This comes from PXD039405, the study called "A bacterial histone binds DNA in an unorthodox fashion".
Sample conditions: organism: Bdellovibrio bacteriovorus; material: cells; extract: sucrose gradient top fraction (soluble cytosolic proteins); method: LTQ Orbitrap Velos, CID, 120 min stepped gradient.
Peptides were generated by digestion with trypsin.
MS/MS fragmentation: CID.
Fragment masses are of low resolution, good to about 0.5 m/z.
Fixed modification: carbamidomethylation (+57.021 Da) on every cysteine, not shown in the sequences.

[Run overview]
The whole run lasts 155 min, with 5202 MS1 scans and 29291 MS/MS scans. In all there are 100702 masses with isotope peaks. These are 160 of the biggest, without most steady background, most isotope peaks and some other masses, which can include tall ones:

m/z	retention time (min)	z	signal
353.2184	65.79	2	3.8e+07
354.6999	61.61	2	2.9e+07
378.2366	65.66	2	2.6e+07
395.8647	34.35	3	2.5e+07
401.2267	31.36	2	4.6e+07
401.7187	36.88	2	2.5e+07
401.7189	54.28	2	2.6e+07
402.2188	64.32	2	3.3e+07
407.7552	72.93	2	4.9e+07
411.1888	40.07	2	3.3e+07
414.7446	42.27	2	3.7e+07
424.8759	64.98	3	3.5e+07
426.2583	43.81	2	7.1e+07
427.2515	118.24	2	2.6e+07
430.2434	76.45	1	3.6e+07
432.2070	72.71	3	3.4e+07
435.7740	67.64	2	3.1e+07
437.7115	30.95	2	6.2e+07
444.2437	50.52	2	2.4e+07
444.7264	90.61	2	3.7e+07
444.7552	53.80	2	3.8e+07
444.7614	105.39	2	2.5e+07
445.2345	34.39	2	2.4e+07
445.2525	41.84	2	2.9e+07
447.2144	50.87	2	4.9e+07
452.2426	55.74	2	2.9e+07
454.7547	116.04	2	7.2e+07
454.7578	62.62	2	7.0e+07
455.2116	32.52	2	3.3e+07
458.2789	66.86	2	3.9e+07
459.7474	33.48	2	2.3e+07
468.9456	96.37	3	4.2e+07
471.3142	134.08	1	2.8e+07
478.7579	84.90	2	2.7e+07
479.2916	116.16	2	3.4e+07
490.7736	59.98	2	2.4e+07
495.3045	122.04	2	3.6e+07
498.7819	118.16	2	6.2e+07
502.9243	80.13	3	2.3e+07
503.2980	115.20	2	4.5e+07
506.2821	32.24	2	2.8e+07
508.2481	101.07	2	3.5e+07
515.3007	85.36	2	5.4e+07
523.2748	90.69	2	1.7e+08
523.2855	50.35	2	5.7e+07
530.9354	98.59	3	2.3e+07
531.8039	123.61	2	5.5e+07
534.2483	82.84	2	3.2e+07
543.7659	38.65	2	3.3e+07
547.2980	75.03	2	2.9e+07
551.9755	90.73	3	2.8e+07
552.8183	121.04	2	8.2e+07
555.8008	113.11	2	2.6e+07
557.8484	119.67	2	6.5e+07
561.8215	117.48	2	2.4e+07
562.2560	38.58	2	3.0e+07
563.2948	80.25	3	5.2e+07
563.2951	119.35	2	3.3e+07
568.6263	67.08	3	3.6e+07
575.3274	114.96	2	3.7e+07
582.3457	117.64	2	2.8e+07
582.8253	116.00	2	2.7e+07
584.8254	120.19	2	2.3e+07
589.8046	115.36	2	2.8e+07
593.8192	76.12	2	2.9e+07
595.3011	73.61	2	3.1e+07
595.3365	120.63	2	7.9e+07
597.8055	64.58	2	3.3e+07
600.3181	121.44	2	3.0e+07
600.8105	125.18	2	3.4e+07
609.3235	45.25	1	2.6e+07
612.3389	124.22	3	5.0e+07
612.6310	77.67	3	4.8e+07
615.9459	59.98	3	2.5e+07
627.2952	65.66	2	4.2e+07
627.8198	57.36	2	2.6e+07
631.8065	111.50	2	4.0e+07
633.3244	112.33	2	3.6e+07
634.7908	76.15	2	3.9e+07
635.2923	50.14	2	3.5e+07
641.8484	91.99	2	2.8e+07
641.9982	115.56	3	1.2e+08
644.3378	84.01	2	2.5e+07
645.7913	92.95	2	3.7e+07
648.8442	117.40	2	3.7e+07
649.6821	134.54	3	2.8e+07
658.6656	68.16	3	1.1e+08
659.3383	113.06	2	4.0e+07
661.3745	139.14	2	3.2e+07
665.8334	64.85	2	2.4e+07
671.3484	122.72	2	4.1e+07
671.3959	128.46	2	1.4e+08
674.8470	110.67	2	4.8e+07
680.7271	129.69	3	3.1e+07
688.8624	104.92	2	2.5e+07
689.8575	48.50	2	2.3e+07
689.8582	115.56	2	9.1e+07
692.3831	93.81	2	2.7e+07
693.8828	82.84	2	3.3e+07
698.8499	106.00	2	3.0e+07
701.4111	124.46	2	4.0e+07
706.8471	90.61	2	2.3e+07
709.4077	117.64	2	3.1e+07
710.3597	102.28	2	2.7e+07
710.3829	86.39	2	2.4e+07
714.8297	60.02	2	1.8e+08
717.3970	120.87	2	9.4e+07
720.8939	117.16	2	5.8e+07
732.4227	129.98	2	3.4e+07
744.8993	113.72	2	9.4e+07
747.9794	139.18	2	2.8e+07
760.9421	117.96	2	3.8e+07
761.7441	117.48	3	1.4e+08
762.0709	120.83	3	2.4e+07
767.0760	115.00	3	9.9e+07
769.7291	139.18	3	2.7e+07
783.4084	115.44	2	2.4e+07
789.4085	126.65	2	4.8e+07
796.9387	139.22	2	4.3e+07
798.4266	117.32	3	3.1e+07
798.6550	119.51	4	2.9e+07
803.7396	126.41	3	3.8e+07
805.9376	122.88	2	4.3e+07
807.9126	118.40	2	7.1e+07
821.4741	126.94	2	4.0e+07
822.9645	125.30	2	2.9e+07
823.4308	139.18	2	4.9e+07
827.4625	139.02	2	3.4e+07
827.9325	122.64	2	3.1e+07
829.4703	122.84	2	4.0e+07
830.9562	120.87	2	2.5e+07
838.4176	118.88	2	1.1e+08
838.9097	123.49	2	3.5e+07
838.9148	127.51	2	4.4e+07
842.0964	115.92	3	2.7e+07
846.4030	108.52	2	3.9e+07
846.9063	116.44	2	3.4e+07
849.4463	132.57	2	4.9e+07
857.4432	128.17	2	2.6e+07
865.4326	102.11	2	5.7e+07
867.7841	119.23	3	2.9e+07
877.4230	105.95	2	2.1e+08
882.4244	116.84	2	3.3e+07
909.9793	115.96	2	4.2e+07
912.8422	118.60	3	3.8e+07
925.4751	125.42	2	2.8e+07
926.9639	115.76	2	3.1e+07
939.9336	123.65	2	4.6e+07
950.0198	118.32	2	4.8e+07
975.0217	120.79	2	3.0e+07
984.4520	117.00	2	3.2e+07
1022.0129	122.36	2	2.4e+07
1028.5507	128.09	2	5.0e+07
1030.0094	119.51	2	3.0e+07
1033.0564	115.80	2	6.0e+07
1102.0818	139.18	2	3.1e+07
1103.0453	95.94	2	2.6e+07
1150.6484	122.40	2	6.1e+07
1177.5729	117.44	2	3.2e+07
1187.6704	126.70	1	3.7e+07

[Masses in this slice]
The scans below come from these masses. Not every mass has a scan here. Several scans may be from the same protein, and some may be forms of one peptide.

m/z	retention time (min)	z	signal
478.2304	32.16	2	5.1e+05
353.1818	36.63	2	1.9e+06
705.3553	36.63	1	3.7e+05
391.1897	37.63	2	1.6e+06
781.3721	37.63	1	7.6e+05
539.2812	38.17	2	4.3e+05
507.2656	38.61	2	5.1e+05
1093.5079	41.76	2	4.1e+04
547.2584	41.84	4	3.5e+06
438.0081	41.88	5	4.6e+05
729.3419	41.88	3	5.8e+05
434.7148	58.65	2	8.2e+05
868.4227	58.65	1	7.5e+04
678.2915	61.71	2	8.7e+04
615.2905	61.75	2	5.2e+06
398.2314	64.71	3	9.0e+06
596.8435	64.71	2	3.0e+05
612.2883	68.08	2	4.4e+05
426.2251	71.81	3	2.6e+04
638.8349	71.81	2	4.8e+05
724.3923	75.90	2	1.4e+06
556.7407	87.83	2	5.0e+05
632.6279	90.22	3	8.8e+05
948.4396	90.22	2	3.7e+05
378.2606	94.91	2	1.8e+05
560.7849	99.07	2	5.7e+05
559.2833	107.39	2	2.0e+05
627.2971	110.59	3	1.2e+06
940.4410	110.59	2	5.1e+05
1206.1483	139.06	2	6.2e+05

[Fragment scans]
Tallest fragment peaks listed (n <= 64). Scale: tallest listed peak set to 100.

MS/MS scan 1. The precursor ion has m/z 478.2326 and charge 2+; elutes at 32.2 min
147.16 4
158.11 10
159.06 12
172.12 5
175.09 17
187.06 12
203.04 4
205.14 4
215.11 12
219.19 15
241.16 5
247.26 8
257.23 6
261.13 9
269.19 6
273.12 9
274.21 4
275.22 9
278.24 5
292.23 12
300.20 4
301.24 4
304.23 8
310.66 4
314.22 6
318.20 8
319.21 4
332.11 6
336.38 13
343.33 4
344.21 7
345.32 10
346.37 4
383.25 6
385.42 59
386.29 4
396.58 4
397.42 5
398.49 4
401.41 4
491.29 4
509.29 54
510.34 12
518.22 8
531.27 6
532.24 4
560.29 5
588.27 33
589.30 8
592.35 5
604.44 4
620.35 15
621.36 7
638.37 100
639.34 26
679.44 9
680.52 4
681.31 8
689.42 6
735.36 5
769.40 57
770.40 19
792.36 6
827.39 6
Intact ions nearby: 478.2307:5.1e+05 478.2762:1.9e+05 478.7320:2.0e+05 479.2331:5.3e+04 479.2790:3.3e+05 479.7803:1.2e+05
Call: DAMEAYKK
Reliability: 99%
Other candidates: none
From: Probable O-linked GlcNAc transferase (Bd3840, Q6MGT2)
Peak labels:
147.16 4 y1
158.11 10 ?
159.06 12 a2
172.12 5 ?
175.09 17 ?
187.06 12 b2
203.04 4 ?
205.14 4 ?
215.11 12 ?
219.19 15 ?
241.16 5 ?
247.26 8 ?
257.23 6 y2-H2O
261.13 9 ?
269.19 6 ?
273.12 9 ?
274.21 4 ?
275.22 9 y2
278.24 5 ?
292.23 12 ?
300.20 4 b3-H2O
301.24 4 ?
304.23 8 ?
310.66 4 ?
314.22 6 ?
318.20 8 b3
319.21 4 ?
332.11 6 ?
336.38 13 ?
343.33 4 ?
344.21 7 ?
345.32 10 ?
346.37 4 ?
383.25 6 ?
385.42 59 y6 2+
386.29 4 ?
396.58 4 ?
397.42 5 ?
398.49 4 ?
401.41 4 ?
491.29 4 y4-H2O
509.29 54 y4
510.34 12 y4 iso1
518.22 8 b5
531.27 6 ?
532.24 4 ?
560.29 5 ?
588.27 33 ?
589.30 8 ?
592.35 5 ?
604.44 4 ?
620.35 15 y5-H2O
621.36 7 ?
638.37 100 y5
639.34 26 y5 iso1
679.44 9 ?
680.52 4 ?
681.31 8 b6
689.42 6 ?
735.36 5 ?
769.40 57 y6
770.40 19 y6 iso1
792.36 6 b7-NH3
827.39 6 ?

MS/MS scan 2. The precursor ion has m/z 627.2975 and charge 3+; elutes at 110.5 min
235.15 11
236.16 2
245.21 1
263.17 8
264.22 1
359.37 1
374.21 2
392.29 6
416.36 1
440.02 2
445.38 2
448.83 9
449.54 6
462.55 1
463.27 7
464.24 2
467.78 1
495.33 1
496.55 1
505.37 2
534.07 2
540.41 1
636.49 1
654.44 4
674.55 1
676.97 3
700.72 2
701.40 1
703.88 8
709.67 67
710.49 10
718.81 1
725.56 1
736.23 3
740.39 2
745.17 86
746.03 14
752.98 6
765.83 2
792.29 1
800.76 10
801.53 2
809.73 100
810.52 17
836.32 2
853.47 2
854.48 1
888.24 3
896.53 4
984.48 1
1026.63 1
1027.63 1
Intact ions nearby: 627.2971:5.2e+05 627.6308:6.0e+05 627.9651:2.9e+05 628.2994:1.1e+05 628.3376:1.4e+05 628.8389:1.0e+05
Call: DFEAYNLMGNAHTLQR
Reliability: 99%
Other candidates: none
From: Probable O-linked GlcNAc transferase (Bd3840, Q6MGT2)
Peak labels:
235.15 11 a2
236.16 2 ?
245.21 1 ?
263.17 8 b2
264.22 1 ?
359.37 1 ?
374.21 2 b3-H2O
392.29 6 b3
416.36 1 ?
440.02 2 y8-H2O 2+
445.38 2 b4-H2O
448.83 9 y8 2+
449.54 6 ?
462.55 1 ?
463.27 7 b4
464.24 2 b4 iso1
467.78 1 ?
495.33 1 ?
496.55 1 ?
505.37 2 y9-H2O 2+
534.07 2 ?
540.41 1 ?
636.49 1 ?
654.44 4 y5
674.55 1 ?
676.97 3 ?
700.72 2 ?
701.40 1 ?
703.88 8 ?
709.67 67 y12 2+
710.49 10 ?
718.81 1 ?
725.56 1 ?
736.23 3 ?
740.39 2 ?
745.17 86 y13 2+
746.03 14 ?
752.98 6 ?
765.83 2 ?
792.29 1 ?
800.76 10 y14-H2O 2+ or y14-NH3 2+
801.53 2 ?
809.73 100 y14 2+
810.52 17 ?
836.32 2 ?
853.47 2 ?
854.48 1 ?
888.24 3 ?
896.53 4 y8
984.48 1 b8
1026.63 1 ?
1027.63 1 ?

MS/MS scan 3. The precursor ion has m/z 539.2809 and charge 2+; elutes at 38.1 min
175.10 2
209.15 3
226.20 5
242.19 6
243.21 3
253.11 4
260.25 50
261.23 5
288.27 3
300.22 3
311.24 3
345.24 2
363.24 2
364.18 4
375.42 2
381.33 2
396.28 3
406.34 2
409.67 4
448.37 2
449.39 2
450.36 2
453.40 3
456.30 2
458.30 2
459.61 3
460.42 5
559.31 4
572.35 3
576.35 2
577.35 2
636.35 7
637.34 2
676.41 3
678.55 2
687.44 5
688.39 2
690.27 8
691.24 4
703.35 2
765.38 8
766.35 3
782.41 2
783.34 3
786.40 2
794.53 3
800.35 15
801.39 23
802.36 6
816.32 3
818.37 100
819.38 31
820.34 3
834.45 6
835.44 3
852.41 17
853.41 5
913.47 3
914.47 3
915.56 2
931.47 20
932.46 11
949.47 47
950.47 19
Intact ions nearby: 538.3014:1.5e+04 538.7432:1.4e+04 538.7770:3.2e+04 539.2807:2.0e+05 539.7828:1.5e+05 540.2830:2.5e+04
Call: KPSEFNDIK
Reliability: 99%
Other candidates: none
From: Riboflavin synthase (ribB, Q6MIV7)
Peak labels:
175.10 2 ?
209.15 3 b2-NH3
226.20 5 b2
242.19 6 y2-H2O
243.21 3 ?
253.11 4 ?
260.25 50 y2
261.23 5 ?
288.27 3 ?
300.22 3 ?
311.24 3 ?
345.24 2 ?
363.24 2 ?
364.18 4 ?
375.42 2 ?
381.33 2 ?
396.28 3 ?
406.34 2 ?
409.67 4 ?
448.37 2 ?
449.39 2 ?
450.36 2 ?
453.40 3 ?
456.30 2 ?
458.30 2 ?
459.61 3 ?
460.42 5 ?
559.31 4 ?
572.35 3 b5-NH3
576.35 2 ?
577.35 2 ?
636.35 7 y5
637.34 2 y5 iso1
676.41 3 ?
678.55 2 ?
687.44 5 ?
688.39 2 ?
690.27 8 ?
691.24 4 ?
703.35 2 b6
765.38 8 y6
766.35 3 y6 iso1
782.41 2 ?
783.34 3 ?
786.40 2 ?
794.53 3 ?
800.35 15 b7-H2O
801.39 23 b7-NH3
802.36 6 b7-NH3 iso1
816.32 3 ?
818.37 100 b7
819.38 31 b7 iso1
820.34 3 ?
834.45 6 y7-H2O
835.44 3 ?
852.41 17 y7
853.41 5 y7 iso1
913.47 3 b8-H2O
914.47 3 b8-NH3
915.56 2 b8-NH3 iso1
931.47 20 b8
932.46 11 ?
949.47 47 y8
950.47 19 y8 iso1

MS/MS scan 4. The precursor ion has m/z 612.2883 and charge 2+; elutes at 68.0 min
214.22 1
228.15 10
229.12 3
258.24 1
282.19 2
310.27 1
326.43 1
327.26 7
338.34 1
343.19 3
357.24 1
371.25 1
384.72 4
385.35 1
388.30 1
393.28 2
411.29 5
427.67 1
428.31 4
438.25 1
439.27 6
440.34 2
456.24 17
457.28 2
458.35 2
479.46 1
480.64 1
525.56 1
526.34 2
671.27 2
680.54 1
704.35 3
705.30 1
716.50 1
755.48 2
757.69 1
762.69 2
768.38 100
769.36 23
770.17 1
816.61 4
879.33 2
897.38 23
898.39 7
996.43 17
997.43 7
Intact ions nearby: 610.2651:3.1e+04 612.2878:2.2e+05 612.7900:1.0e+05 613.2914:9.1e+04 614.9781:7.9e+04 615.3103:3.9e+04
Call: INVEPDYM[+15.9949]AR
Reliability: 99%
Other candidates: none
From: Riboflavin synthase (ribB, Q6MIV7)
Peak labels:
214.22 1 ?
228.15 10 b2
229.12 3 ?
258.24 1 ?
282.19 2 ?
310.27 1 ?
326.43 1 ?
327.26 7 b3
338.34 1 ?
343.19 3 ?
357.24 1 ?
371.25 1 ?
384.72 4 y6 2+
385.35 1 ?
388.30 1 ?
393.28 2 ?
411.29 5 ?
427.67 1 ?
428.31 4 a4
438.25 1 ?
439.27 6 b4-NH3
440.34 2 b4-NH3 iso1
456.24 17 b4
457.28 2 b4 iso1
458.35 2 ?
479.46 1 ?
480.64 1 ?
525.56 1 ?
526.34 2 ?
671.27 2 ?
680.54 1 ?
704.35 3 ?
705.30 1 ?
716.50 1 ?
755.48 2 ?
757.69 1 ?
762.69 2 ?
768.38 100 y6
769.36 23 y6 iso1
770.17 1 ?
816.61 4 ?
879.33 2 ?
897.38 23 y7
898.39 7 y7 iso1
996.43 17 y8
997.43 7 y8 iso1

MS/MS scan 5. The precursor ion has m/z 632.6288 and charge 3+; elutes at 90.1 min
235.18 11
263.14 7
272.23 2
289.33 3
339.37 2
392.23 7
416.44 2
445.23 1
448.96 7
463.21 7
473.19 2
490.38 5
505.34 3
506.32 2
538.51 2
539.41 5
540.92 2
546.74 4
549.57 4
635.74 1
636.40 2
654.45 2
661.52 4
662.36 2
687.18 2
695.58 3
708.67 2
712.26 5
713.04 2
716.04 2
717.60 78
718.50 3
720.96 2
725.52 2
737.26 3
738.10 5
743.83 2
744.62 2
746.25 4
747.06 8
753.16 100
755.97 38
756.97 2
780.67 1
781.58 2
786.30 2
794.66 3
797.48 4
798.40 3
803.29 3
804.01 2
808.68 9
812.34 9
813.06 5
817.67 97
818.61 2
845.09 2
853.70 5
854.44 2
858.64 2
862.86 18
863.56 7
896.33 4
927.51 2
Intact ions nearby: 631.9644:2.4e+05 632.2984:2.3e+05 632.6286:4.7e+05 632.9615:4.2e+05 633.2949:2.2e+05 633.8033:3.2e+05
Against scan 2, this peptide measures about 15.99 Da heavier. The peaks in common include that scan's b2, b3, b4 and y8 2+. Moved by the same mass, divided by the ion's charge: scan 2's y12 2+ to 717.60, y13 2+ to 753.16, y14 2+ to 817.67.
Call: DFEAYNLM[+15.9949]GNAHTLQR
Reliability: 99%
Other candidates: none
From: Probable O-linked GlcNAc transferase (Bd3840, Q6MGT2)
Peak labels:
235.18 11 a2
263.14 7 b2
272.23 2 ?
289.33 3 ?
339.37 2 ?
392.23 7 b3
416.44 2 ?
445.23 1 ?
448.96 7 y8 2+
463.21 7 b4
473.19 2 ?
490.38 5 ?
505.34 3 ?
506.32 2 ?
538.51 2 ?
539.41 5 ?
540.92 2 ?
546.74 4 ?
549.57 4 ?
635.74 1 ?
636.40 2 ?
654.45 2 ?
661.52 4 ?
662.36 2 ?
687.18 2 ?
695.58 3 ?
708.67 2 ?
712.26 5 ?
713.04 2 ?
716.04 2 ?
717.60 78 y12 2+
718.50 3 ?
720.96 2 ?
725.52 2 y6
737.26 3 ?
738.10 5 ?
743.83 2 ?
744.62 2 ?
746.25 4 ?
747.06 8 ?
753.16 100 y13 2+
755.97 38 ?
756.97 2 ?
780.67 1 ?
781.58 2 ?
786.30 2 ?
794.66 3 ?
797.48 4 b14 2+
798.40 3 ?
803.29 3 ?
804.01 2 ?
808.68 9 y14-H2O 2+
812.34 9 ?
813.06 5 ?
817.67 97 y14 2+
818.61 2 ?
845.09 2 ?
853.70 5 ?
854.44 2 ?
858.64 2 ?
862.86 18 ?
863.56 7 ?
896.33 4 ?
927.51 2 ?

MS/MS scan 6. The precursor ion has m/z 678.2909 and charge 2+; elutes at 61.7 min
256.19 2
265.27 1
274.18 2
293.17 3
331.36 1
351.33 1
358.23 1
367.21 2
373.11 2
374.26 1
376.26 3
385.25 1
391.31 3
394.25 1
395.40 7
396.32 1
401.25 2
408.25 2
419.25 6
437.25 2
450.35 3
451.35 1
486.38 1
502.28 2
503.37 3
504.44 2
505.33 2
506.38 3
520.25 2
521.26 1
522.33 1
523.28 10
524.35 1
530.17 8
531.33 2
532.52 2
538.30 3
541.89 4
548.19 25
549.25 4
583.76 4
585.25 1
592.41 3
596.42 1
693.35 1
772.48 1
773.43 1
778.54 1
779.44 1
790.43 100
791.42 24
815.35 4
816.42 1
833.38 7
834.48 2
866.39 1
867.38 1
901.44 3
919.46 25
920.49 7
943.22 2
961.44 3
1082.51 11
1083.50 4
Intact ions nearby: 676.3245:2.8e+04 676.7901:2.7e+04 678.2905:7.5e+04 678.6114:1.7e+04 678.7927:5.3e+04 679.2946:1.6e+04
Call: DGTYEPAVQ[+0.9840]SCK
Reliability: 95%
Other candidates: none
From: Probable O-linked GlcNAc transferase (Bd3840, Q6MGT2)
Peak labels:
256.19 2 b3-H2O
265.27 1 ?
274.18 2 b3
293.17 3 ?
331.36 1 ?
351.33 1 ?
358.23 1 ?
367.21 2 ?
373.11 2 ?
374.26 1 ?
376.26 3 y3-H2O
385.25 1 ?
391.31 3 ?
394.25 1 ?
395.40 7 ?
396.32 1 ?
401.25 2 ?
408.25 2 ?
419.25 6 b4-H2O
437.25 2 ?
450.35 3 ?
451.35 1 ?
486.38 1 ?
502.28 2 ?
503.37 3 ?
504.44 2 ?
505.33 2 y4-H2O
506.38 3 ?
520.25 2 ?
521.26 1 ?
522.33 1 ?
523.28 10 y4
524.35 1 y4 iso1
530.17 8 ?
531.33 2 ?
532.52 2 ?
538.30 3 a5
541.89 4 y9 2+
548.19 25 b5-H2O
549.25 4 ?
583.76 4 ?
585.25 1 ?
592.41 3 y10 2+
596.42 1 ?
693.35 1 ?
772.48 1 ?
773.43 1 ?
778.54 1 ?
779.44 1 ?
790.43 100 y7
791.42 24 y7 iso1
815.35 4 b8-H2O
816.42 1 b8-H2O iso1
833.38 7 b8
834.48 2 b8 iso1
866.39 1 ?
867.38 1 ?
901.44 3 y8-H2O
919.46 25 y8
920.49 7 y8 iso1
943.22 2 ?
961.44 3 ?
1082.51 11 y9
1083.50 4 y9 iso1

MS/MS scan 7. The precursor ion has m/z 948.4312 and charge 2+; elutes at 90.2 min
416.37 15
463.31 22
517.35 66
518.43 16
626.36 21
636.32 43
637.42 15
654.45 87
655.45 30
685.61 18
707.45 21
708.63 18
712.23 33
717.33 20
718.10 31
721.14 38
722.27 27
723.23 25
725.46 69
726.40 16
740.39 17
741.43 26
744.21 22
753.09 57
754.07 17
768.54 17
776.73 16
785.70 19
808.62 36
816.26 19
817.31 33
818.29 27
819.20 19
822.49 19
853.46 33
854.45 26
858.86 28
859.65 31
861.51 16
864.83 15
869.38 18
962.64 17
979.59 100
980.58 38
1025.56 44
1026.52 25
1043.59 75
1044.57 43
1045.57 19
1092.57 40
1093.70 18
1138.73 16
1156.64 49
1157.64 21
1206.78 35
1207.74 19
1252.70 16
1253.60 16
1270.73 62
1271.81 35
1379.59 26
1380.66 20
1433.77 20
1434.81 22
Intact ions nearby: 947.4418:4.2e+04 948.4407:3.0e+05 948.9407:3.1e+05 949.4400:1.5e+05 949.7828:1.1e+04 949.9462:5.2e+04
The same neutral mass as scan 5, in a different charge state and at about the same time. The peaks in common include scan 5's b4, y6, y12 2+ and y13 2+.
Call: DFEAYNLM[+15.9949]GNAHTLQR
Reliability: 90%
Other candidates: none
From: Probable O-linked GlcNAc transferase (Bd3840, Q6MGT2)
Peak labels:
416.37 15 y3
463.31 22 b4
517.35 66 y4
518.43 16 y4 iso1
626.36 21 b5
636.32 43 ?
637.42 15 ?
654.45 87 y5
655.45 30 y5 iso1
685.61 18 ?
707.45 21 y6-H2O
708.63 18 ?
712.23 33 ?
717.33 20 y12 2+
718.10 31 ?
721.14 38 ?
722.27 27 ?
723.23 25 ?
725.46 69 y6
726.40 16 y6 iso1
740.39 17 b6
741.43 26 ?
744.21 22 ?
753.09 57 y13 2+
754.07 17 ?
768.54 17 ?
776.73 16 ?
785.70 19 ?
808.62 36 ?
816.26 19 ?
817.31 33 ?
818.29 27 ?
819.20 19 ?
822.49 19 y7-NH3
853.46 33 b7
854.45 26 ?
858.86 28 ?
859.65 31 ?
861.51 16 b15 2+
864.83 15 ?
869.38 18 ?
962.64 17 ?
979.59 100 ?
980.58 38 ?
1025.56 44 ?
1026.52 25 ?
1043.59 75 y9
1044.57 43 y9 iso1
1045.57 19 ?
1092.57 40 ?
1093.70 18 ?
1138.73 16 ?
1156.64 49 y10
1157.64 21 y10 iso1
1206.78 35 ?
1207.74 19 ?
1252.70 16 y11-H2O
1253.60 16 ?
1270.73 62 y11
1271.81 35 y11 iso1
1379.59 26 b12
1380.66 20 b12 iso1
1433.77 20 y12
1434.81 22 y12 iso1

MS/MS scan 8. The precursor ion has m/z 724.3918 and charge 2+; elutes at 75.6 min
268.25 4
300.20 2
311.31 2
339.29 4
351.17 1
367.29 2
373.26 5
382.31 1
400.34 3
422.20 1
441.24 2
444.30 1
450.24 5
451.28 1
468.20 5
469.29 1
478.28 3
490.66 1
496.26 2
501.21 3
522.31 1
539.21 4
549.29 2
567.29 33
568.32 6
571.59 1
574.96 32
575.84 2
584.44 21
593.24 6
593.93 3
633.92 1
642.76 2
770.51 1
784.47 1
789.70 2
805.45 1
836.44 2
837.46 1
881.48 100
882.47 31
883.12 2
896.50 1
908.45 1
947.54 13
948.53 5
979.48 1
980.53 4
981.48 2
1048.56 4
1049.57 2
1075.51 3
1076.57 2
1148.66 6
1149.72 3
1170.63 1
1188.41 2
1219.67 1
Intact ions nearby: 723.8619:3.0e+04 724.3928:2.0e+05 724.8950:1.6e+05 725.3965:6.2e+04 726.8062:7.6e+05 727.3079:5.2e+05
Call: VEAPAVPATPAAPEK
Reliability: 99%
Other candidates: none
From: Probable O-linked GlcNAc transferase (Bd3840, Q6MGT2)
Peak labels:
268.25 4 ?
300.20 2 ?
311.31 2 ?
339.29 4 ?
351.17 1 ?
367.29 2 ?
373.26 5 y3
382.31 1 ?
400.34 3 ?
422.20 1 ?
441.24 2 ?
444.30 1 ?
450.24 5 b5-H2O
451.28 1 b5-H2O iso1
468.20 5 b5
469.29 1 b5 iso1
478.28 3 ?
490.66 1 ?
496.26 2 ?
501.21 3 ?
522.31 1 ?
539.21 4 a6
549.29 2 ?
567.29 33 b6
568.32 6 b6 iso1
571.59 1 ?
574.96 32 y12 2+
575.84 2 ?
584.44 21 ?
593.24 6 ?
593.93 3 ?
633.92 1 ?
642.76 2 ?
770.51 1 ?
784.47 1 ?
789.70 2 ?
805.45 1 ?
836.44 2 b9
837.46 1 b9 iso1
881.48 100 y9
882.47 31 y9 iso1
883.12 2 ?
896.50 1 ?
908.45 1 ?
947.54 13 ?
948.53 5 ?
979.48 1 ?
980.53 4 y10
981.48 2 y10 iso1
1048.56 4 ?
1049.57 2 ?
1075.51 3 b12
1076.57 2 b12 iso1
1148.66 6 y12
1149.72 3 y12 iso1
1170.63 1 ?
1188.41 2 ?
1219.67 1 ?

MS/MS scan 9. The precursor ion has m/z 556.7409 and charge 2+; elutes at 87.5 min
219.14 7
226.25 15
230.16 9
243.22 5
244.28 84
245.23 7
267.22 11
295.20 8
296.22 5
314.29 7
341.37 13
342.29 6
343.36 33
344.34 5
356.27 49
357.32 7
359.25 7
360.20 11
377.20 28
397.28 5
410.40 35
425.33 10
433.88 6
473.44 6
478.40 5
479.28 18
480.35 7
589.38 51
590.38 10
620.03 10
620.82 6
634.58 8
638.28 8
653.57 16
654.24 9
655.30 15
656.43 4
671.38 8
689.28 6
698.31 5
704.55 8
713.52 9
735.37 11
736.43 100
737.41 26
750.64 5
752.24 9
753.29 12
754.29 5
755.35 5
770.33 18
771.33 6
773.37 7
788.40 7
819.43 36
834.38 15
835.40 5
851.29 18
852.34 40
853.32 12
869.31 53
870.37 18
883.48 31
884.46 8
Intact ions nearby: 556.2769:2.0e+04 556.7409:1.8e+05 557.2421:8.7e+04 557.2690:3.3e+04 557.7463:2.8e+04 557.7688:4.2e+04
Call: DNM[+15.9949]FMDVPK
Reliability: 99%
Other candidates: none
From: Peptidyl-prolyl cis-trans isomerase (slyD, Q6MQW6)
Peak labels:
219.14 7 ?
226.25 15 y2-H2O
230.16 9 b2
243.22 5 ?
244.28 84 y2
245.23 7 ?
267.22 11 ?
295.20 8 y5 2+
296.22 5 ?
314.29 7 ?
341.37 13 ?
342.29 6 ?
343.36 33 y3
344.34 5 ?
356.27 49 ?
357.32 7 ?
359.25 7 b3-H2O
360.20 11 b3-NH3
377.20 28 b3
397.28 5 ?
410.40 35 ?
425.33 10 ?
433.88 6 ?
473.44 6 ?
478.40 5 ?
479.28 18 ?
480.35 7 ?
589.38 51 y5
590.38 10 y5 iso1
620.03 10 ?
620.82 6 ?
634.58 8 ?
638.28 8 b5-NH3
653.57 16 ?
654.24 9 ?
655.30 15 b5
656.43 4 b5 iso1
671.38 8 ?
689.28 6 ?
698.31 5 ?
704.55 8 ?
713.52 9 ?
735.37 11 ?
736.43 100 y6
737.41 26 y6 iso1
750.64 5 ?
752.24 9 b6-H2O
753.29 12 b6-NH3
754.29 5 b6-NH3 iso1
755.35 5 ?
770.33 18 b6
771.33 6 b6 iso1
773.37 7 ?
788.40 7 ?
819.43 36 ?
834.38 15 ?
835.40 5 ?
851.29 18 b7-H2O
852.34 40 b7-NH3
853.32 12 b7-NH3 iso1
869.31 53 b7
870.37 18 b7 iso1
883.48 31 y7
884.46 8 y7 iso1

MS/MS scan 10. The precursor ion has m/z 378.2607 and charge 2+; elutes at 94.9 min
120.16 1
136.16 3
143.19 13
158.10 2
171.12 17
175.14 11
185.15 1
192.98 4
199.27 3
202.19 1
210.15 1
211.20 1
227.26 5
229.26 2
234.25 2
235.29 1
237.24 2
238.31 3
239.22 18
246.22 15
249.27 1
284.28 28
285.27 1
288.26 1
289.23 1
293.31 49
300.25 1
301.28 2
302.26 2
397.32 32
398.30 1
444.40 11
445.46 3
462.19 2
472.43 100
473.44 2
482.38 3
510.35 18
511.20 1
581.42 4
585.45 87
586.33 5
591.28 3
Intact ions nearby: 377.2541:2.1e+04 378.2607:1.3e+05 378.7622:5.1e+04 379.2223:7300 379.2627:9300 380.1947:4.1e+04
Call: GLLILAR
Reliability: 98%
Other candidates: none
From: Probable O-linked GlcNAc transferase (Bd3840, Q6MGT2)
Peak labels:
120.16 1 ?
136.16 3 ?
143.19 13 a2
158.10 2 y1-NH3
171.12 17 b2
175.14 11 y1
185.15 1 ?
192.98 4 ?
199.27 3 ?
202.19 1 ?
210.15 1 ?
211.20 1 ?
227.26 5 ?
229.26 2 ?
234.25 2 ?
235.29 1 ?
237.24 2 ?
238.31 3 ?
239.22 18 ?
246.22 15 y2
249.27 1 ?
284.28 28 b3
285.27 1 ?
288.26 1 ?
289.23 1 ?
293.31 49 y5 2+
300.25 1 ?
301.28 2 ?
302.26 2 ?
397.32 32 b4
398.30 1 b4 iso1
444.40 11 ?
445.46 3 ?
462.19 2 ?
472.43 100 y4
473.44 2 y4 iso1
482.38 3 a5
510.35 18 b5
511.20 1 b5 iso1
581.42 4 b6
585.45 87 y5
586.33 5 y5 iso1
591.28 3 ?

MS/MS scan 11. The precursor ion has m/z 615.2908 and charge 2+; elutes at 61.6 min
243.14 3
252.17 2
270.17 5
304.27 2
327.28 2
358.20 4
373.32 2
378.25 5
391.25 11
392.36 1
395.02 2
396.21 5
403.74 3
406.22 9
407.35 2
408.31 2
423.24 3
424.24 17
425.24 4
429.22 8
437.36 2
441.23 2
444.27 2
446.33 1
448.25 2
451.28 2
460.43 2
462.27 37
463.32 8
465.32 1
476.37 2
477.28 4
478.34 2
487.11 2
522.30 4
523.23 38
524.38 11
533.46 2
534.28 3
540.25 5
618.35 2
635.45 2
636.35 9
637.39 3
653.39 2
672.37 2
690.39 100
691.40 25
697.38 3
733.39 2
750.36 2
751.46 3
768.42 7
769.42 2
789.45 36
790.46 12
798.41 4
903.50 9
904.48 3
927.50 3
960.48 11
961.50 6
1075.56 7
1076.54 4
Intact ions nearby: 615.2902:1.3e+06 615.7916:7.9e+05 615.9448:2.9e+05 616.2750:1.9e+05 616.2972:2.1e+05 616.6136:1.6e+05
Call: GPDGNVLDASER
Reliability: 99%
Other candidates: none
From: Peptidyl-prolyl cis-trans isomerase (slyD, Q6MQW6)
Peak labels:
243.14 3 ?
252.17 2 b3-H2O
270.17 5 b3
304.27 2 y2
327.28 2 ?
358.20 4 ?
373.32 2 y3-H2O
378.25 5 ?
391.25 11 y3
392.36 1 y3 iso1
395.02 2 ?
396.21 5 ?
403.74 3 ?
406.22 9 ?
407.35 2 ?
408.31 2 ?
423.24 3 b5-H2O
424.24 17 b5-NH3
425.24 4 b5-NH3 iso1
429.22 8 ?
437.36 2 ?
441.23 2 b5
444.27 2 y4-H2O
446.33 1 ?
448.25 2 ?
451.28 2 ?
460.43 2 ?
462.27 37 y4
463.32 8 y4 iso1
465.32 1 ?
476.37 2 ?
477.28 4 ?
478.34 2 ?
487.11 2 ?
522.30 4 b6-H2O
523.23 38 b6-NH3
524.38 11 b6-NH3 iso1
533.46 2 ?
534.28 3 ?
540.25 5 b6
618.35 2 ?
635.45 2 ?
636.35 9 b7-NH3
637.39 3 b7-NH3 iso1
653.39 2 b7
672.37 2 y6-H2O
690.39 100 y6
691.40 25 y6 iso1
697.38 3 ?
733.39 2 ?
750.36 2 b8-H2O
751.46 3 b8-NH3
768.42 7 b8
769.42 2 b8 iso1
789.45 36 y7
790.46 12 y7 iso1
798.41 4 ?
903.50 9 y8
904.48 3 y8 iso1
927.50 3 ?
960.48 11 y9
961.50 6 y9 iso1
1075.56 7 y10
1076.54 4 y10 iso1

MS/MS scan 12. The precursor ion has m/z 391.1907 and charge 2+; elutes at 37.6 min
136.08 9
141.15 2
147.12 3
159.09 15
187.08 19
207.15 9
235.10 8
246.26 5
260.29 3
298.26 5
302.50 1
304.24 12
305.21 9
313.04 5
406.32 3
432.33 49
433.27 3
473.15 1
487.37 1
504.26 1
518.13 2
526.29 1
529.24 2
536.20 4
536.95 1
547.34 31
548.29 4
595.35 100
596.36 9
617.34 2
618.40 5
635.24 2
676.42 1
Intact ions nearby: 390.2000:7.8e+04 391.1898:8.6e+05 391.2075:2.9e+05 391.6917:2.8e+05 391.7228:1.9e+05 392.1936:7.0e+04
Call: DAYGEVK
Reliability: 98%
Other candidates: none
From: Peptidyl-prolyl cis-trans isomerase (slyD, Q6MQW6)
Peak labels:
136.08 9 Y immonium
141.15 2 ?
147.12 3 y1
159.09 15 a2
187.08 19 b2
207.15 9 ?
235.10 8 ?
246.26 5 y2
260.29 3 ?
298.26 5 y5 2+
302.50 1 ?
304.24 12 ?
305.21 9 ?
313.04 5 ?
406.32 3 ?
432.33 49 y4
433.27 3 y4 iso1
473.15 1 ?
487.37 1 ?
504.26 1 ?
518.13 2 b5-H2O
526.29 1 ?
529.24 2 ?
536.20 4 b5
536.95 1 ?
547.34 31 ?
548.29 4 ?
595.35 100 y5
596.36 9 y5 iso1
617.34 2 ?
618.40 5 ?
635.24 2 b6
676.42 1 ?

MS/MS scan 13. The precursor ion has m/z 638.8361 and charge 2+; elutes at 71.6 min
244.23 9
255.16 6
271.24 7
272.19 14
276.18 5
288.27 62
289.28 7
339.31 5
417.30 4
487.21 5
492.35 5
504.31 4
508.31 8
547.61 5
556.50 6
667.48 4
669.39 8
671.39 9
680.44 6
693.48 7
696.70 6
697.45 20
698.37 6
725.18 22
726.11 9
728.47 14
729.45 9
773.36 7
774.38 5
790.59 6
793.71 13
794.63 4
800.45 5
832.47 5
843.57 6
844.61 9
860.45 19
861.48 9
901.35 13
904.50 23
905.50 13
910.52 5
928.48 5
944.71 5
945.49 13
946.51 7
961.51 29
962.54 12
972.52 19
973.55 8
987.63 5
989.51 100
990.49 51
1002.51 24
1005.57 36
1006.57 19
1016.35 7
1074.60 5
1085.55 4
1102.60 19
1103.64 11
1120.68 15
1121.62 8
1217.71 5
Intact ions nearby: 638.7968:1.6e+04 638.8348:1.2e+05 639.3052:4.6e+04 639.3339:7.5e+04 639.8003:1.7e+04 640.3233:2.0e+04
Call: RDTPNLYELR
Reliability: 98%
Other candidates: none
From: Probable O-linked GlcNAc transferase (Bd3840, Q6MGT2)
Peak labels:
244.23 9 a2
255.16 6 b2-NH3
271.24 7 y2-NH3
272.19 14 b2
276.18 5 ?
288.27 62 y2
289.28 7 ?
339.31 5 ?
417.30 4 y3
487.21 5 ?
492.35 5 ?
504.31 4 ?
508.31 8 ?
547.61 5 ?
556.50 6 ?
667.48 4 ?
669.39 8 a6
671.39 9 ?
680.44 6 b6-NH3
693.48 7 y5
696.70 6 ?
697.45 20 b6
698.37 6 b6 iso1
725.18 22 ?
726.11 9 ?
728.47 14 ?
729.45 9 ?
773.36 7 ?
774.38 5 ?
790.59 6 ?
793.71 13 ?
794.63 4 ?
800.45 5 ?
832.47 5 a7
843.57 6 b7-NH3
844.61 9 ?
860.45 19 b7
861.48 9 b7 iso1
901.35 13 ?
904.50 23 y7
905.50 13 y7 iso1
910.52 5 ?
928.48 5 ?
944.71 5 ?
945.49 13 ?
946.51 7 ?
961.51 29 a8
962.54 12 ?
972.52 19 b8-NH3
973.55 8 b8-NH3 iso1
987.63 5 y8-H2O
989.51 100 b8
990.49 51 b8 iso1
1002.51 24 ?
1005.57 36 y8
1006.57 19 y8 iso1
1016.35 7 ?
1074.60 5 a9
1085.55 4 b9-NH3
1102.60 19 b9
1103.64 11 b9 iso1
1120.68 15 y9
1121.62 8 y9 iso1
1217.71 5 ?

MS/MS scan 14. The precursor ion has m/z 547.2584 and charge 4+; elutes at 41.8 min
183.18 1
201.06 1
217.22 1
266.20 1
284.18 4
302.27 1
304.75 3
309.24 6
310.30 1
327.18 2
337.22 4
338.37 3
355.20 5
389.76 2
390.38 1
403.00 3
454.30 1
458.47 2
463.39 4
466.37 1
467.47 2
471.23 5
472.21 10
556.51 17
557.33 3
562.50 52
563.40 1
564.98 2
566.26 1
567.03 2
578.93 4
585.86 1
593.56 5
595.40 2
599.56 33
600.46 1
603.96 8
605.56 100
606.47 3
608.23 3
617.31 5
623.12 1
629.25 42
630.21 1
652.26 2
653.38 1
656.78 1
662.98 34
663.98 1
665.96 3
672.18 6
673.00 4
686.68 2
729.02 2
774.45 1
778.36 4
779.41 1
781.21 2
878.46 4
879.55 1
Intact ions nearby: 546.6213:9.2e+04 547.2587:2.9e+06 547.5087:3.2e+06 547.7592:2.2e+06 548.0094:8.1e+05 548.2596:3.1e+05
Call: EATAEEVLHGHPHGLHGNSGH
Reliability: 99%
Other candidates: none
From: Peptidyl-prolyl cis-trans isomerase (slyD, Q6MQW6)
Peak labels:
183.18 1 ?
201.06 1 ?
217.22 1 ?
266.20 1 ?
284.18 4 b3-H2O
302.27 1 ?
304.75 3 y6 2+
309.24 6 ?
310.30 1 ?
327.18 2 ?
337.22 4 ?
338.37 3 ?
355.20 5 b4-H2O
389.76 2 ?
390.38 1 ?
403.00 3 ?
454.30 1 ?
458.47 2 ?
463.39 4 ?
466.37 1 ?
467.47 2 ?
471.23 5 y5
472.21 10 ?
556.51 17 y16-H2O 3+
557.33 3 ?
562.50 52 y16 3+
563.40 1 ?
564.98 2 ?
566.26 1 ?
567.03 2 ?
578.93 4 ?
585.86 1 ?
593.56 5 ?
595.40 2 ?
599.56 33 ?
600.46 1 ?
603.96 8 y12 2+
605.56 100 y17 3+
606.47 3 ?
608.23 3 y6
617.31 5 ?
623.12 1 ?
629.25 42 y18 3+
630.21 1 ?
652.26 2 ?
653.38 1 ?
656.78 1 ?
662.98 34 y19 3+
663.98 1 ?
665.96 3 ?
672.18 6 ?
673.00 4 ?
686.68 2 ?
729.02 2 y14 2+
774.45 1 ?
778.36 4 ?
779.41 1 ?
781.21 2 ?
878.46 4 ?
879.55 1 ?

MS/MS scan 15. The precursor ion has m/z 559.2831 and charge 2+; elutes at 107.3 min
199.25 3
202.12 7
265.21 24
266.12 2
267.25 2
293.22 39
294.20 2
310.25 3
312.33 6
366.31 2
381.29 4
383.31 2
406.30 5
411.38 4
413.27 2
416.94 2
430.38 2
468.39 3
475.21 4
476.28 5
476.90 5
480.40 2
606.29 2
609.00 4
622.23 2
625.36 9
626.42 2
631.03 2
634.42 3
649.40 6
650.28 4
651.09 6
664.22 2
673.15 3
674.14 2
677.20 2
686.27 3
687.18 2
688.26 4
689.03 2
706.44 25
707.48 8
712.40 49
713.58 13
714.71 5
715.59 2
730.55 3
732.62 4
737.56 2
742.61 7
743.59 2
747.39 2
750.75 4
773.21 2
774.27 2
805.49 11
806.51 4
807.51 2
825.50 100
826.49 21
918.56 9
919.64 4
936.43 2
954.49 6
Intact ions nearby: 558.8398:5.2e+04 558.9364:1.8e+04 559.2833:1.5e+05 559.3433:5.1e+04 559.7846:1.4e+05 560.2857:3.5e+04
Call: YEISLMAYK
Reliability: 99%
Other candidates: none
From: Probable O-linked GlcNAc transferase (Bd3840, Q6MGT2)
Peak labels:
199.25 3 ?
202.12 7 ?
265.21 24 a2
266.12 2 ?
267.25 2 ?
293.22 39 b2
294.20 2 ?
310.25 3 y2
312.33 6 ?
366.31 2 ?
381.29 4 y3
383.31 2 ?
406.30 5 b3
411.38 4 ?
413.27 2 ?
416.94 2 ?
430.38 2 ?
468.39 3 ?
475.21 4 b4-H2O
476.28 5 ?
476.90 5 ?
480.40 2 ?
606.29 2 b5
609.00 4 ?
622.23 2 ?
625.36 9 y5
626.42 2 y5 iso1
631.03 2 ?
634.42 3 ?
649.40 6 ?
650.28 4 ?
651.09 6 ?
664.22 2 ?
673.15 3 ?
674.14 2 ?
677.20 2 ?
686.27 3 ?
687.18 2 ?
688.26 4 ?
689.03 2 ?
706.44 25 ?
707.48 8 ?
712.40 49 y6
713.58 13 y6 iso1
714.71 5 ?
715.59 2 ?
730.55 3 ?
732.62 4 ?
737.56 2 ?
742.61 7 ?
743.59 2 ?
747.39 2 ?
750.75 4 ?
773.21 2 ?
774.27 2 ?
805.49 11 ?
806.51 4 ?
807.51 2 ?
825.50 100 y7
826.49 21 y7 iso1
918.56 9 ?
919.64 4 ?
936.43 2 y8-H2O
954.49 6 y8

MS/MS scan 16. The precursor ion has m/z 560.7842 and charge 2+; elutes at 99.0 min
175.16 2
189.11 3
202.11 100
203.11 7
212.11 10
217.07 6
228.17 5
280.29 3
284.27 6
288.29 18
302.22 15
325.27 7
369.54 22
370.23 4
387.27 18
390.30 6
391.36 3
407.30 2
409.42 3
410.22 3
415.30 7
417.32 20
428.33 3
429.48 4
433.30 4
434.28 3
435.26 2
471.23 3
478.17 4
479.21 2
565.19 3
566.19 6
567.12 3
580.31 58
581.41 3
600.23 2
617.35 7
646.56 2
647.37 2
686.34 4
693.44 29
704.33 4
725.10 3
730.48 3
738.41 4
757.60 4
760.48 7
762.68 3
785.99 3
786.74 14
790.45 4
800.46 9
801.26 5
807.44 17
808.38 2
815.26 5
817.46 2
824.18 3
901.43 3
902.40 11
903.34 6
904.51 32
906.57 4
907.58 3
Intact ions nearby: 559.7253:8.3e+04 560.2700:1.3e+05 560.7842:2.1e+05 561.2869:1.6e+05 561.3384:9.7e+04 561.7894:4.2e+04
Against scan 13, the neutral mass is about 156.10 Da lighter. The peaks in common include scan 13's y2, y3, y5 and y7. Moved by the same mass: scan 13's b7 to 704.33 (b6 here).
Call: DTPNLYELR
Reliability: 99%
Other candidates: none
From: Probable O-linked GlcNAc transferase (Bd3840, Q6MGT2)
Peak labels:
175.16 2 y1
189.11 3 a2
202.11 100 ?
203.11 7 ?
212.11 10 ?
217.07 6 b2
228.17 5 ?
280.29 3 ?
284.27 6 ?
288.29 18 y2
302.22 15 ?
325.27 7 ?
369.54 22 ?
370.23 4 ?
387.27 18 ?
390.30 6 ?
391.36 3 ?
407.30 2 ?
409.42 3 ?
410.22 3 b4-H2O
415.30 7 ?
417.32 20 y3
428.33 3 b4
429.48 4 ?
433.30 4 ?
434.28 3 ?
435.26 2 ?
471.23 3 ?
478.17 4 ?
479.21 2 ?
565.19 3 ?
566.19 6 ?
567.12 3 ?
580.31 58 y4
581.41 3 y4 iso1
600.23 2 ?
617.35 7 ?
646.56 2 ?
647.37 2 ?
686.34 4 b6-H2O
693.44 29 y5
704.33 4 b6
725.10 3 ?
730.48 3 ?
738.41 4 ?
757.60 4 ?
760.48 7 ?
762.68 3 ?
785.99 3 ?
786.74 14 ?
790.45 4 y6-NH3
800.46 9 ?
801.26 5 ?
807.44 17 y6
808.38 2 y6 iso1
815.26 5 ?
817.46 2 ?
824.18 3 ?
901.43 3 ?
902.40 11 ?
903.34 6 ?
904.51 32 y7
906.57 4 ?
907.58 3 ?

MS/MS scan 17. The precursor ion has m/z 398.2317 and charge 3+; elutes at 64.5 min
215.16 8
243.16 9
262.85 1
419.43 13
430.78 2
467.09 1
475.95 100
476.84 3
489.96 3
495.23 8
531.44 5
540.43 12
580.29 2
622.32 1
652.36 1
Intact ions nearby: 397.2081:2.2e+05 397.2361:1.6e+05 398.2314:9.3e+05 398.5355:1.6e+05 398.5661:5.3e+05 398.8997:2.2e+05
Call: LELGQGAHIVR
Reliability: 99%
Other candidates: none
From: Peptidyl-prolyl cis-trans isomerase (slyD, Q6MQW6)
Peak labels:
215.16 8 a2
243.16 9 b2
262.85 1 ?
419.43 13 y8 2+
430.78 2 ?
467.09 1 ?
475.95 100 y9 2+
476.84 3 ?
489.96 3 ?
495.23 8 ?
531.44 5 y10-H2O 2+
540.43 12 y10 2+
580.29 2 ?
622.32 1 ?
652.36 1 ?

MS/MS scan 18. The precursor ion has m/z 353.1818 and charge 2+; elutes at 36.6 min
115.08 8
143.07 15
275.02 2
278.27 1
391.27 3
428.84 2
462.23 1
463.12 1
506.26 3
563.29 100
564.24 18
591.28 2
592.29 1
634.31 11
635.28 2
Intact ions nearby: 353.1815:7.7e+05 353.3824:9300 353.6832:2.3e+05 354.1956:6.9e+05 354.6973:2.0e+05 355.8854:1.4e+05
Call: AAGDFPK
Reliability: 99%
Other candidates: none
From: Probable O-linked GlcNAc transferase (Bd3840, Q6MGT2)
Peak labels:
115.08 8 a2
143.07 15 b2
275.02 2 ?
278.27 1 ?
391.27 3 y3
428.84 2 ?
462.23 1 b5
463.12 1 ?
506.26 3 y4
563.29 100 y5
564.24 18 y5 iso1
591.28 2 ?
592.29 1 ?
634.31 11 y6
635.28 2 y6 iso1

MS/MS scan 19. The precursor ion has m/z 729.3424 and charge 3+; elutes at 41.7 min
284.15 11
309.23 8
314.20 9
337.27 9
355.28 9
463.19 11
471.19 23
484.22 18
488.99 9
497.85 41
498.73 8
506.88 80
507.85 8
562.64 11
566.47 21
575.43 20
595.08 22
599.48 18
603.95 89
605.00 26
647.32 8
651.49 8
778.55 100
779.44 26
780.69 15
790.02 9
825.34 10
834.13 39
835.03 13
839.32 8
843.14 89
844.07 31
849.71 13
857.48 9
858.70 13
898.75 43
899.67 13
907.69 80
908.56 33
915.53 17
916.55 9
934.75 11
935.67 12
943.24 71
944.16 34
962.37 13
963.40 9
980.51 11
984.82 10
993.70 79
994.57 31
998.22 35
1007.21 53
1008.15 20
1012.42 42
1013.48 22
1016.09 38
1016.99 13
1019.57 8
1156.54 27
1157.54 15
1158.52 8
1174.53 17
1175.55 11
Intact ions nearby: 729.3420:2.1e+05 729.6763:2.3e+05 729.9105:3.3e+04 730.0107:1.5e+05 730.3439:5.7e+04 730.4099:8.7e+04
Call: EATAEEVLHGHPHGLHGNSGH
Reliability: 99%
Other candidates: none
From: Peptidyl-prolyl cis-trans isomerase (slyD, Q6MQW6)
Peak labels:
284.15 11 b3-H2O
309.23 8 ?
314.20 9 ?
337.27 9 ?
355.28 9 ?
463.19 11 ?
471.19 23 y5
484.22 18 b5-H2O
488.99 9 ?
497.85 41 ?
498.73 8 ?
506.88 80 y10 2+
507.85 8 ?
562.64 11 ?
566.47 21 ?
575.43 20 y11 2+
595.08 22 ?
599.48 18 ?
603.95 89 y12 2+
605.00 26 ?
647.32 8 ?
651.49 8 ?
778.55 100 y15 2+ or y8
779.44 26 ?
780.69 15 ?
790.02 9 b15 2+
825.34 10 b8-H2O
834.13 39 ?
835.03 13 ?
839.32 8 ?
843.14 89 y16 2+
844.07 31 ?
849.71 13 ?
857.48 9 ?
858.70 13 b16 2+
898.75 43 ?
899.67 13 ?
907.69 80 y17 2+
908.56 33 ?
915.53 17 y9
916.55 9 y9 iso1
934.75 11 ?
935.67 12 ?
943.24 71 y18 2+
944.16 34 ?
962.37 13 b9-H2O
963.40 9 b9-H2O iso1
980.51 11 b9
984.82 10 ?
993.70 79 y19 2+
994.57 31 ?
998.22 35 ?
1007.21 53 ?
1008.15 20 ?
1012.42 42 y10
1013.48 22 y10 iso1
1016.09 38 b20 2+
1016.99 13 ?
1019.57 8 ?
1156.54 27 b11-H2O
1157.54 15 b11-H2O iso1
1158.52 8 ?
1174.53 17 b11
1175.55 11 b11 iso1

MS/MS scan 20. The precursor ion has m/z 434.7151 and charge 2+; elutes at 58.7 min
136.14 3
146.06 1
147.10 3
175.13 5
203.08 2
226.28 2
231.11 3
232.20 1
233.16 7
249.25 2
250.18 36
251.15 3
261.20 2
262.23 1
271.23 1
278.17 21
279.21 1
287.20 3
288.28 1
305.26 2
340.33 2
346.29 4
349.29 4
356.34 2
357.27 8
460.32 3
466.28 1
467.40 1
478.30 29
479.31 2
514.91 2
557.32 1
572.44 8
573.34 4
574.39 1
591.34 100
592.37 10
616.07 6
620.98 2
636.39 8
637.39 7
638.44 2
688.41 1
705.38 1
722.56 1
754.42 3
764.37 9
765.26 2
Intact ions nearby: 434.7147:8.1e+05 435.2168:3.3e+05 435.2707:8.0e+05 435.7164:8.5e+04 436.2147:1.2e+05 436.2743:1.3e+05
Call: NYIEAMK
Reliability: 99%
Other candidates: none
From: Probable O-linked GlcNAc transferase (Bd3840, Q6MGT2)
Peak labels:
136.14 3 Y immonium
146.06 1 ?
147.10 3 y1
175.13 5 ?
203.08 2 ?
226.28 2 ?
231.11 3 ?
232.20 1 ?
233.16 7 ?
249.25 2 ?
250.18 36 a2
251.15 3 ?
261.20 2 ?
262.23 1 ?
271.23 1 ?
278.17 21 b2 or y2
279.21 1 ?
287.20 3 ?
288.28 1 ?
305.26 2 ?
340.33 2 ?
346.29 4 ?
349.29 4 y3
356.34 2 ?
357.27 8 ?
460.32 3 y4-H2O
466.28 1 ?
467.40 1 ?
478.30 29 y4
479.31 2 y4 iso1
514.91 2 ?
557.32 1 ?
572.44 8 ?
573.34 4 ?
574.39 1 ?
591.34 100 y5
592.37 10 y5 iso1
616.07 6 ?
620.98 2 ?
636.39 8 ?
637.39 7 ?
638.44 2 ?
688.41 1 ?
705.38 1 ?
722.56 1 ?
754.42 3 y6
764.37 9 ?
765.26 2 ?

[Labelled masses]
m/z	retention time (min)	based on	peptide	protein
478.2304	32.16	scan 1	DAMEAYKK	Probable O-linked GlcNAc transferase (Q6MGT2)
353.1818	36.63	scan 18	AAGDFPK	Probable O-linked GlcNAc transferase (Q6MGT2)
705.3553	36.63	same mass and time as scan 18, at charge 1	AAGDFPK	Probable O-linked GlcNAc transferase (Q6MGT2)
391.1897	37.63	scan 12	DAYGEVK	slyD
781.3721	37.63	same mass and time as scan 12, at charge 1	DAYGEVK	slyD
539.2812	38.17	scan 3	KPSEFNDIK	ribB
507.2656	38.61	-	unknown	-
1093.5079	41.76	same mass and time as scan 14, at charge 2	EATAEEVLHGHPHGLHGNSGH	slyD
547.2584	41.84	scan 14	EATAEEVLHGHPHGLHGNSGH	slyD
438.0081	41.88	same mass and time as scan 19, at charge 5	EATAEEVLHGHPHGLHGNSGH	slyD
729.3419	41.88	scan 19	EATAEEVLHGHPHGLHGNSGH	slyD
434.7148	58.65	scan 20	NYIEAMK	Probable O-linked GlcNAc transferase (Q6MGT2)
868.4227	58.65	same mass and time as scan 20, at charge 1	NYIEAMK	Probable O-linked GlcNAc transferase (Q6MGT2)
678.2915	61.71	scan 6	DGTYEPAVQ[+0.9840]SCK	Probable O-linked GlcNAc transferase (Q6MGT2)
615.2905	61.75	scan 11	GPDGNVLDASER	slyD
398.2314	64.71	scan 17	LELGQGAHIVR	slyD
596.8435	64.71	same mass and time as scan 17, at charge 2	LELGQGAHIVR	slyD
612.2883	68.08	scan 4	INVEPDYM[+15.9949]AR	ribB
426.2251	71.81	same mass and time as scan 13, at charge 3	RDTPNLYELR	Probable O-linked GlcNAc transferase (Q6MGT2)
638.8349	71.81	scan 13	RDTPNLYELR	Probable O-linked GlcNAc transferase (Q6MGT2)
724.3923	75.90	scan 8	VEAPAVPATPAAPEK	Probable O-linked GlcNAc transferase (Q6MGT2)
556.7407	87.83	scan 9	DNM[+15.9949]FMDVPK	slyD
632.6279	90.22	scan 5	DFEAYNLM[+15.9949]GNAHTLQR	Probable O-linked GlcNAc transferase (Q6MGT2)
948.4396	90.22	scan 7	DFEAYNLM[+15.9949]GNAHTLQR	Probable O-linked GlcNAc transferase (Q6MGT2)
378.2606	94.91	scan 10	GLLILAR	Probable O-linked GlcNAc transferase (Q6MGT2)
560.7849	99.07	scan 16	DTPNLYELR	Probable O-linked GlcNAc transferase (Q6MGT2)
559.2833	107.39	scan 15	YEISLMAYK	Probable O-linked GlcNAc transferase (Q6MGT2)
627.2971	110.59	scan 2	DFEAYNLMGNAHTLQR	Probable O-linked GlcNAc transferase (Q6MGT2)
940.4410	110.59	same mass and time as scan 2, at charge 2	DFEAYNLMGNAHTLQR	Probable O-linked GlcNAc transferase (Q6MGT2)
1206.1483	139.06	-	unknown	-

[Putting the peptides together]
- Scans 1, 2, 5, 6, 7, 8, 10, 13, 15, 16, 18 and 20: 10 peptides of Probable O-linked GlcNAc transferase (Bd3840, Q6MGT2). These scans cover residues 84-98, 174-180, 205-220, 224-231, 253-262, 289-300, 336-342, 359-365 and 394-402 of its 443 residues.
- Scans 3 and 4: 2 peptides of Riboflavin synthase (ribB, Q6MIV7). These scans cover residues 28-36 and 179-188 of its 199 residues.
- Scans 9, 11, 12, 14, 17 and 19: 5 peptides of Peptidyl-prolyl cis-trans isomerase (slyD, Q6MQW6). These scans cover residues 13-24, 62-77, 94-104 and 137-157 of its 157 residues.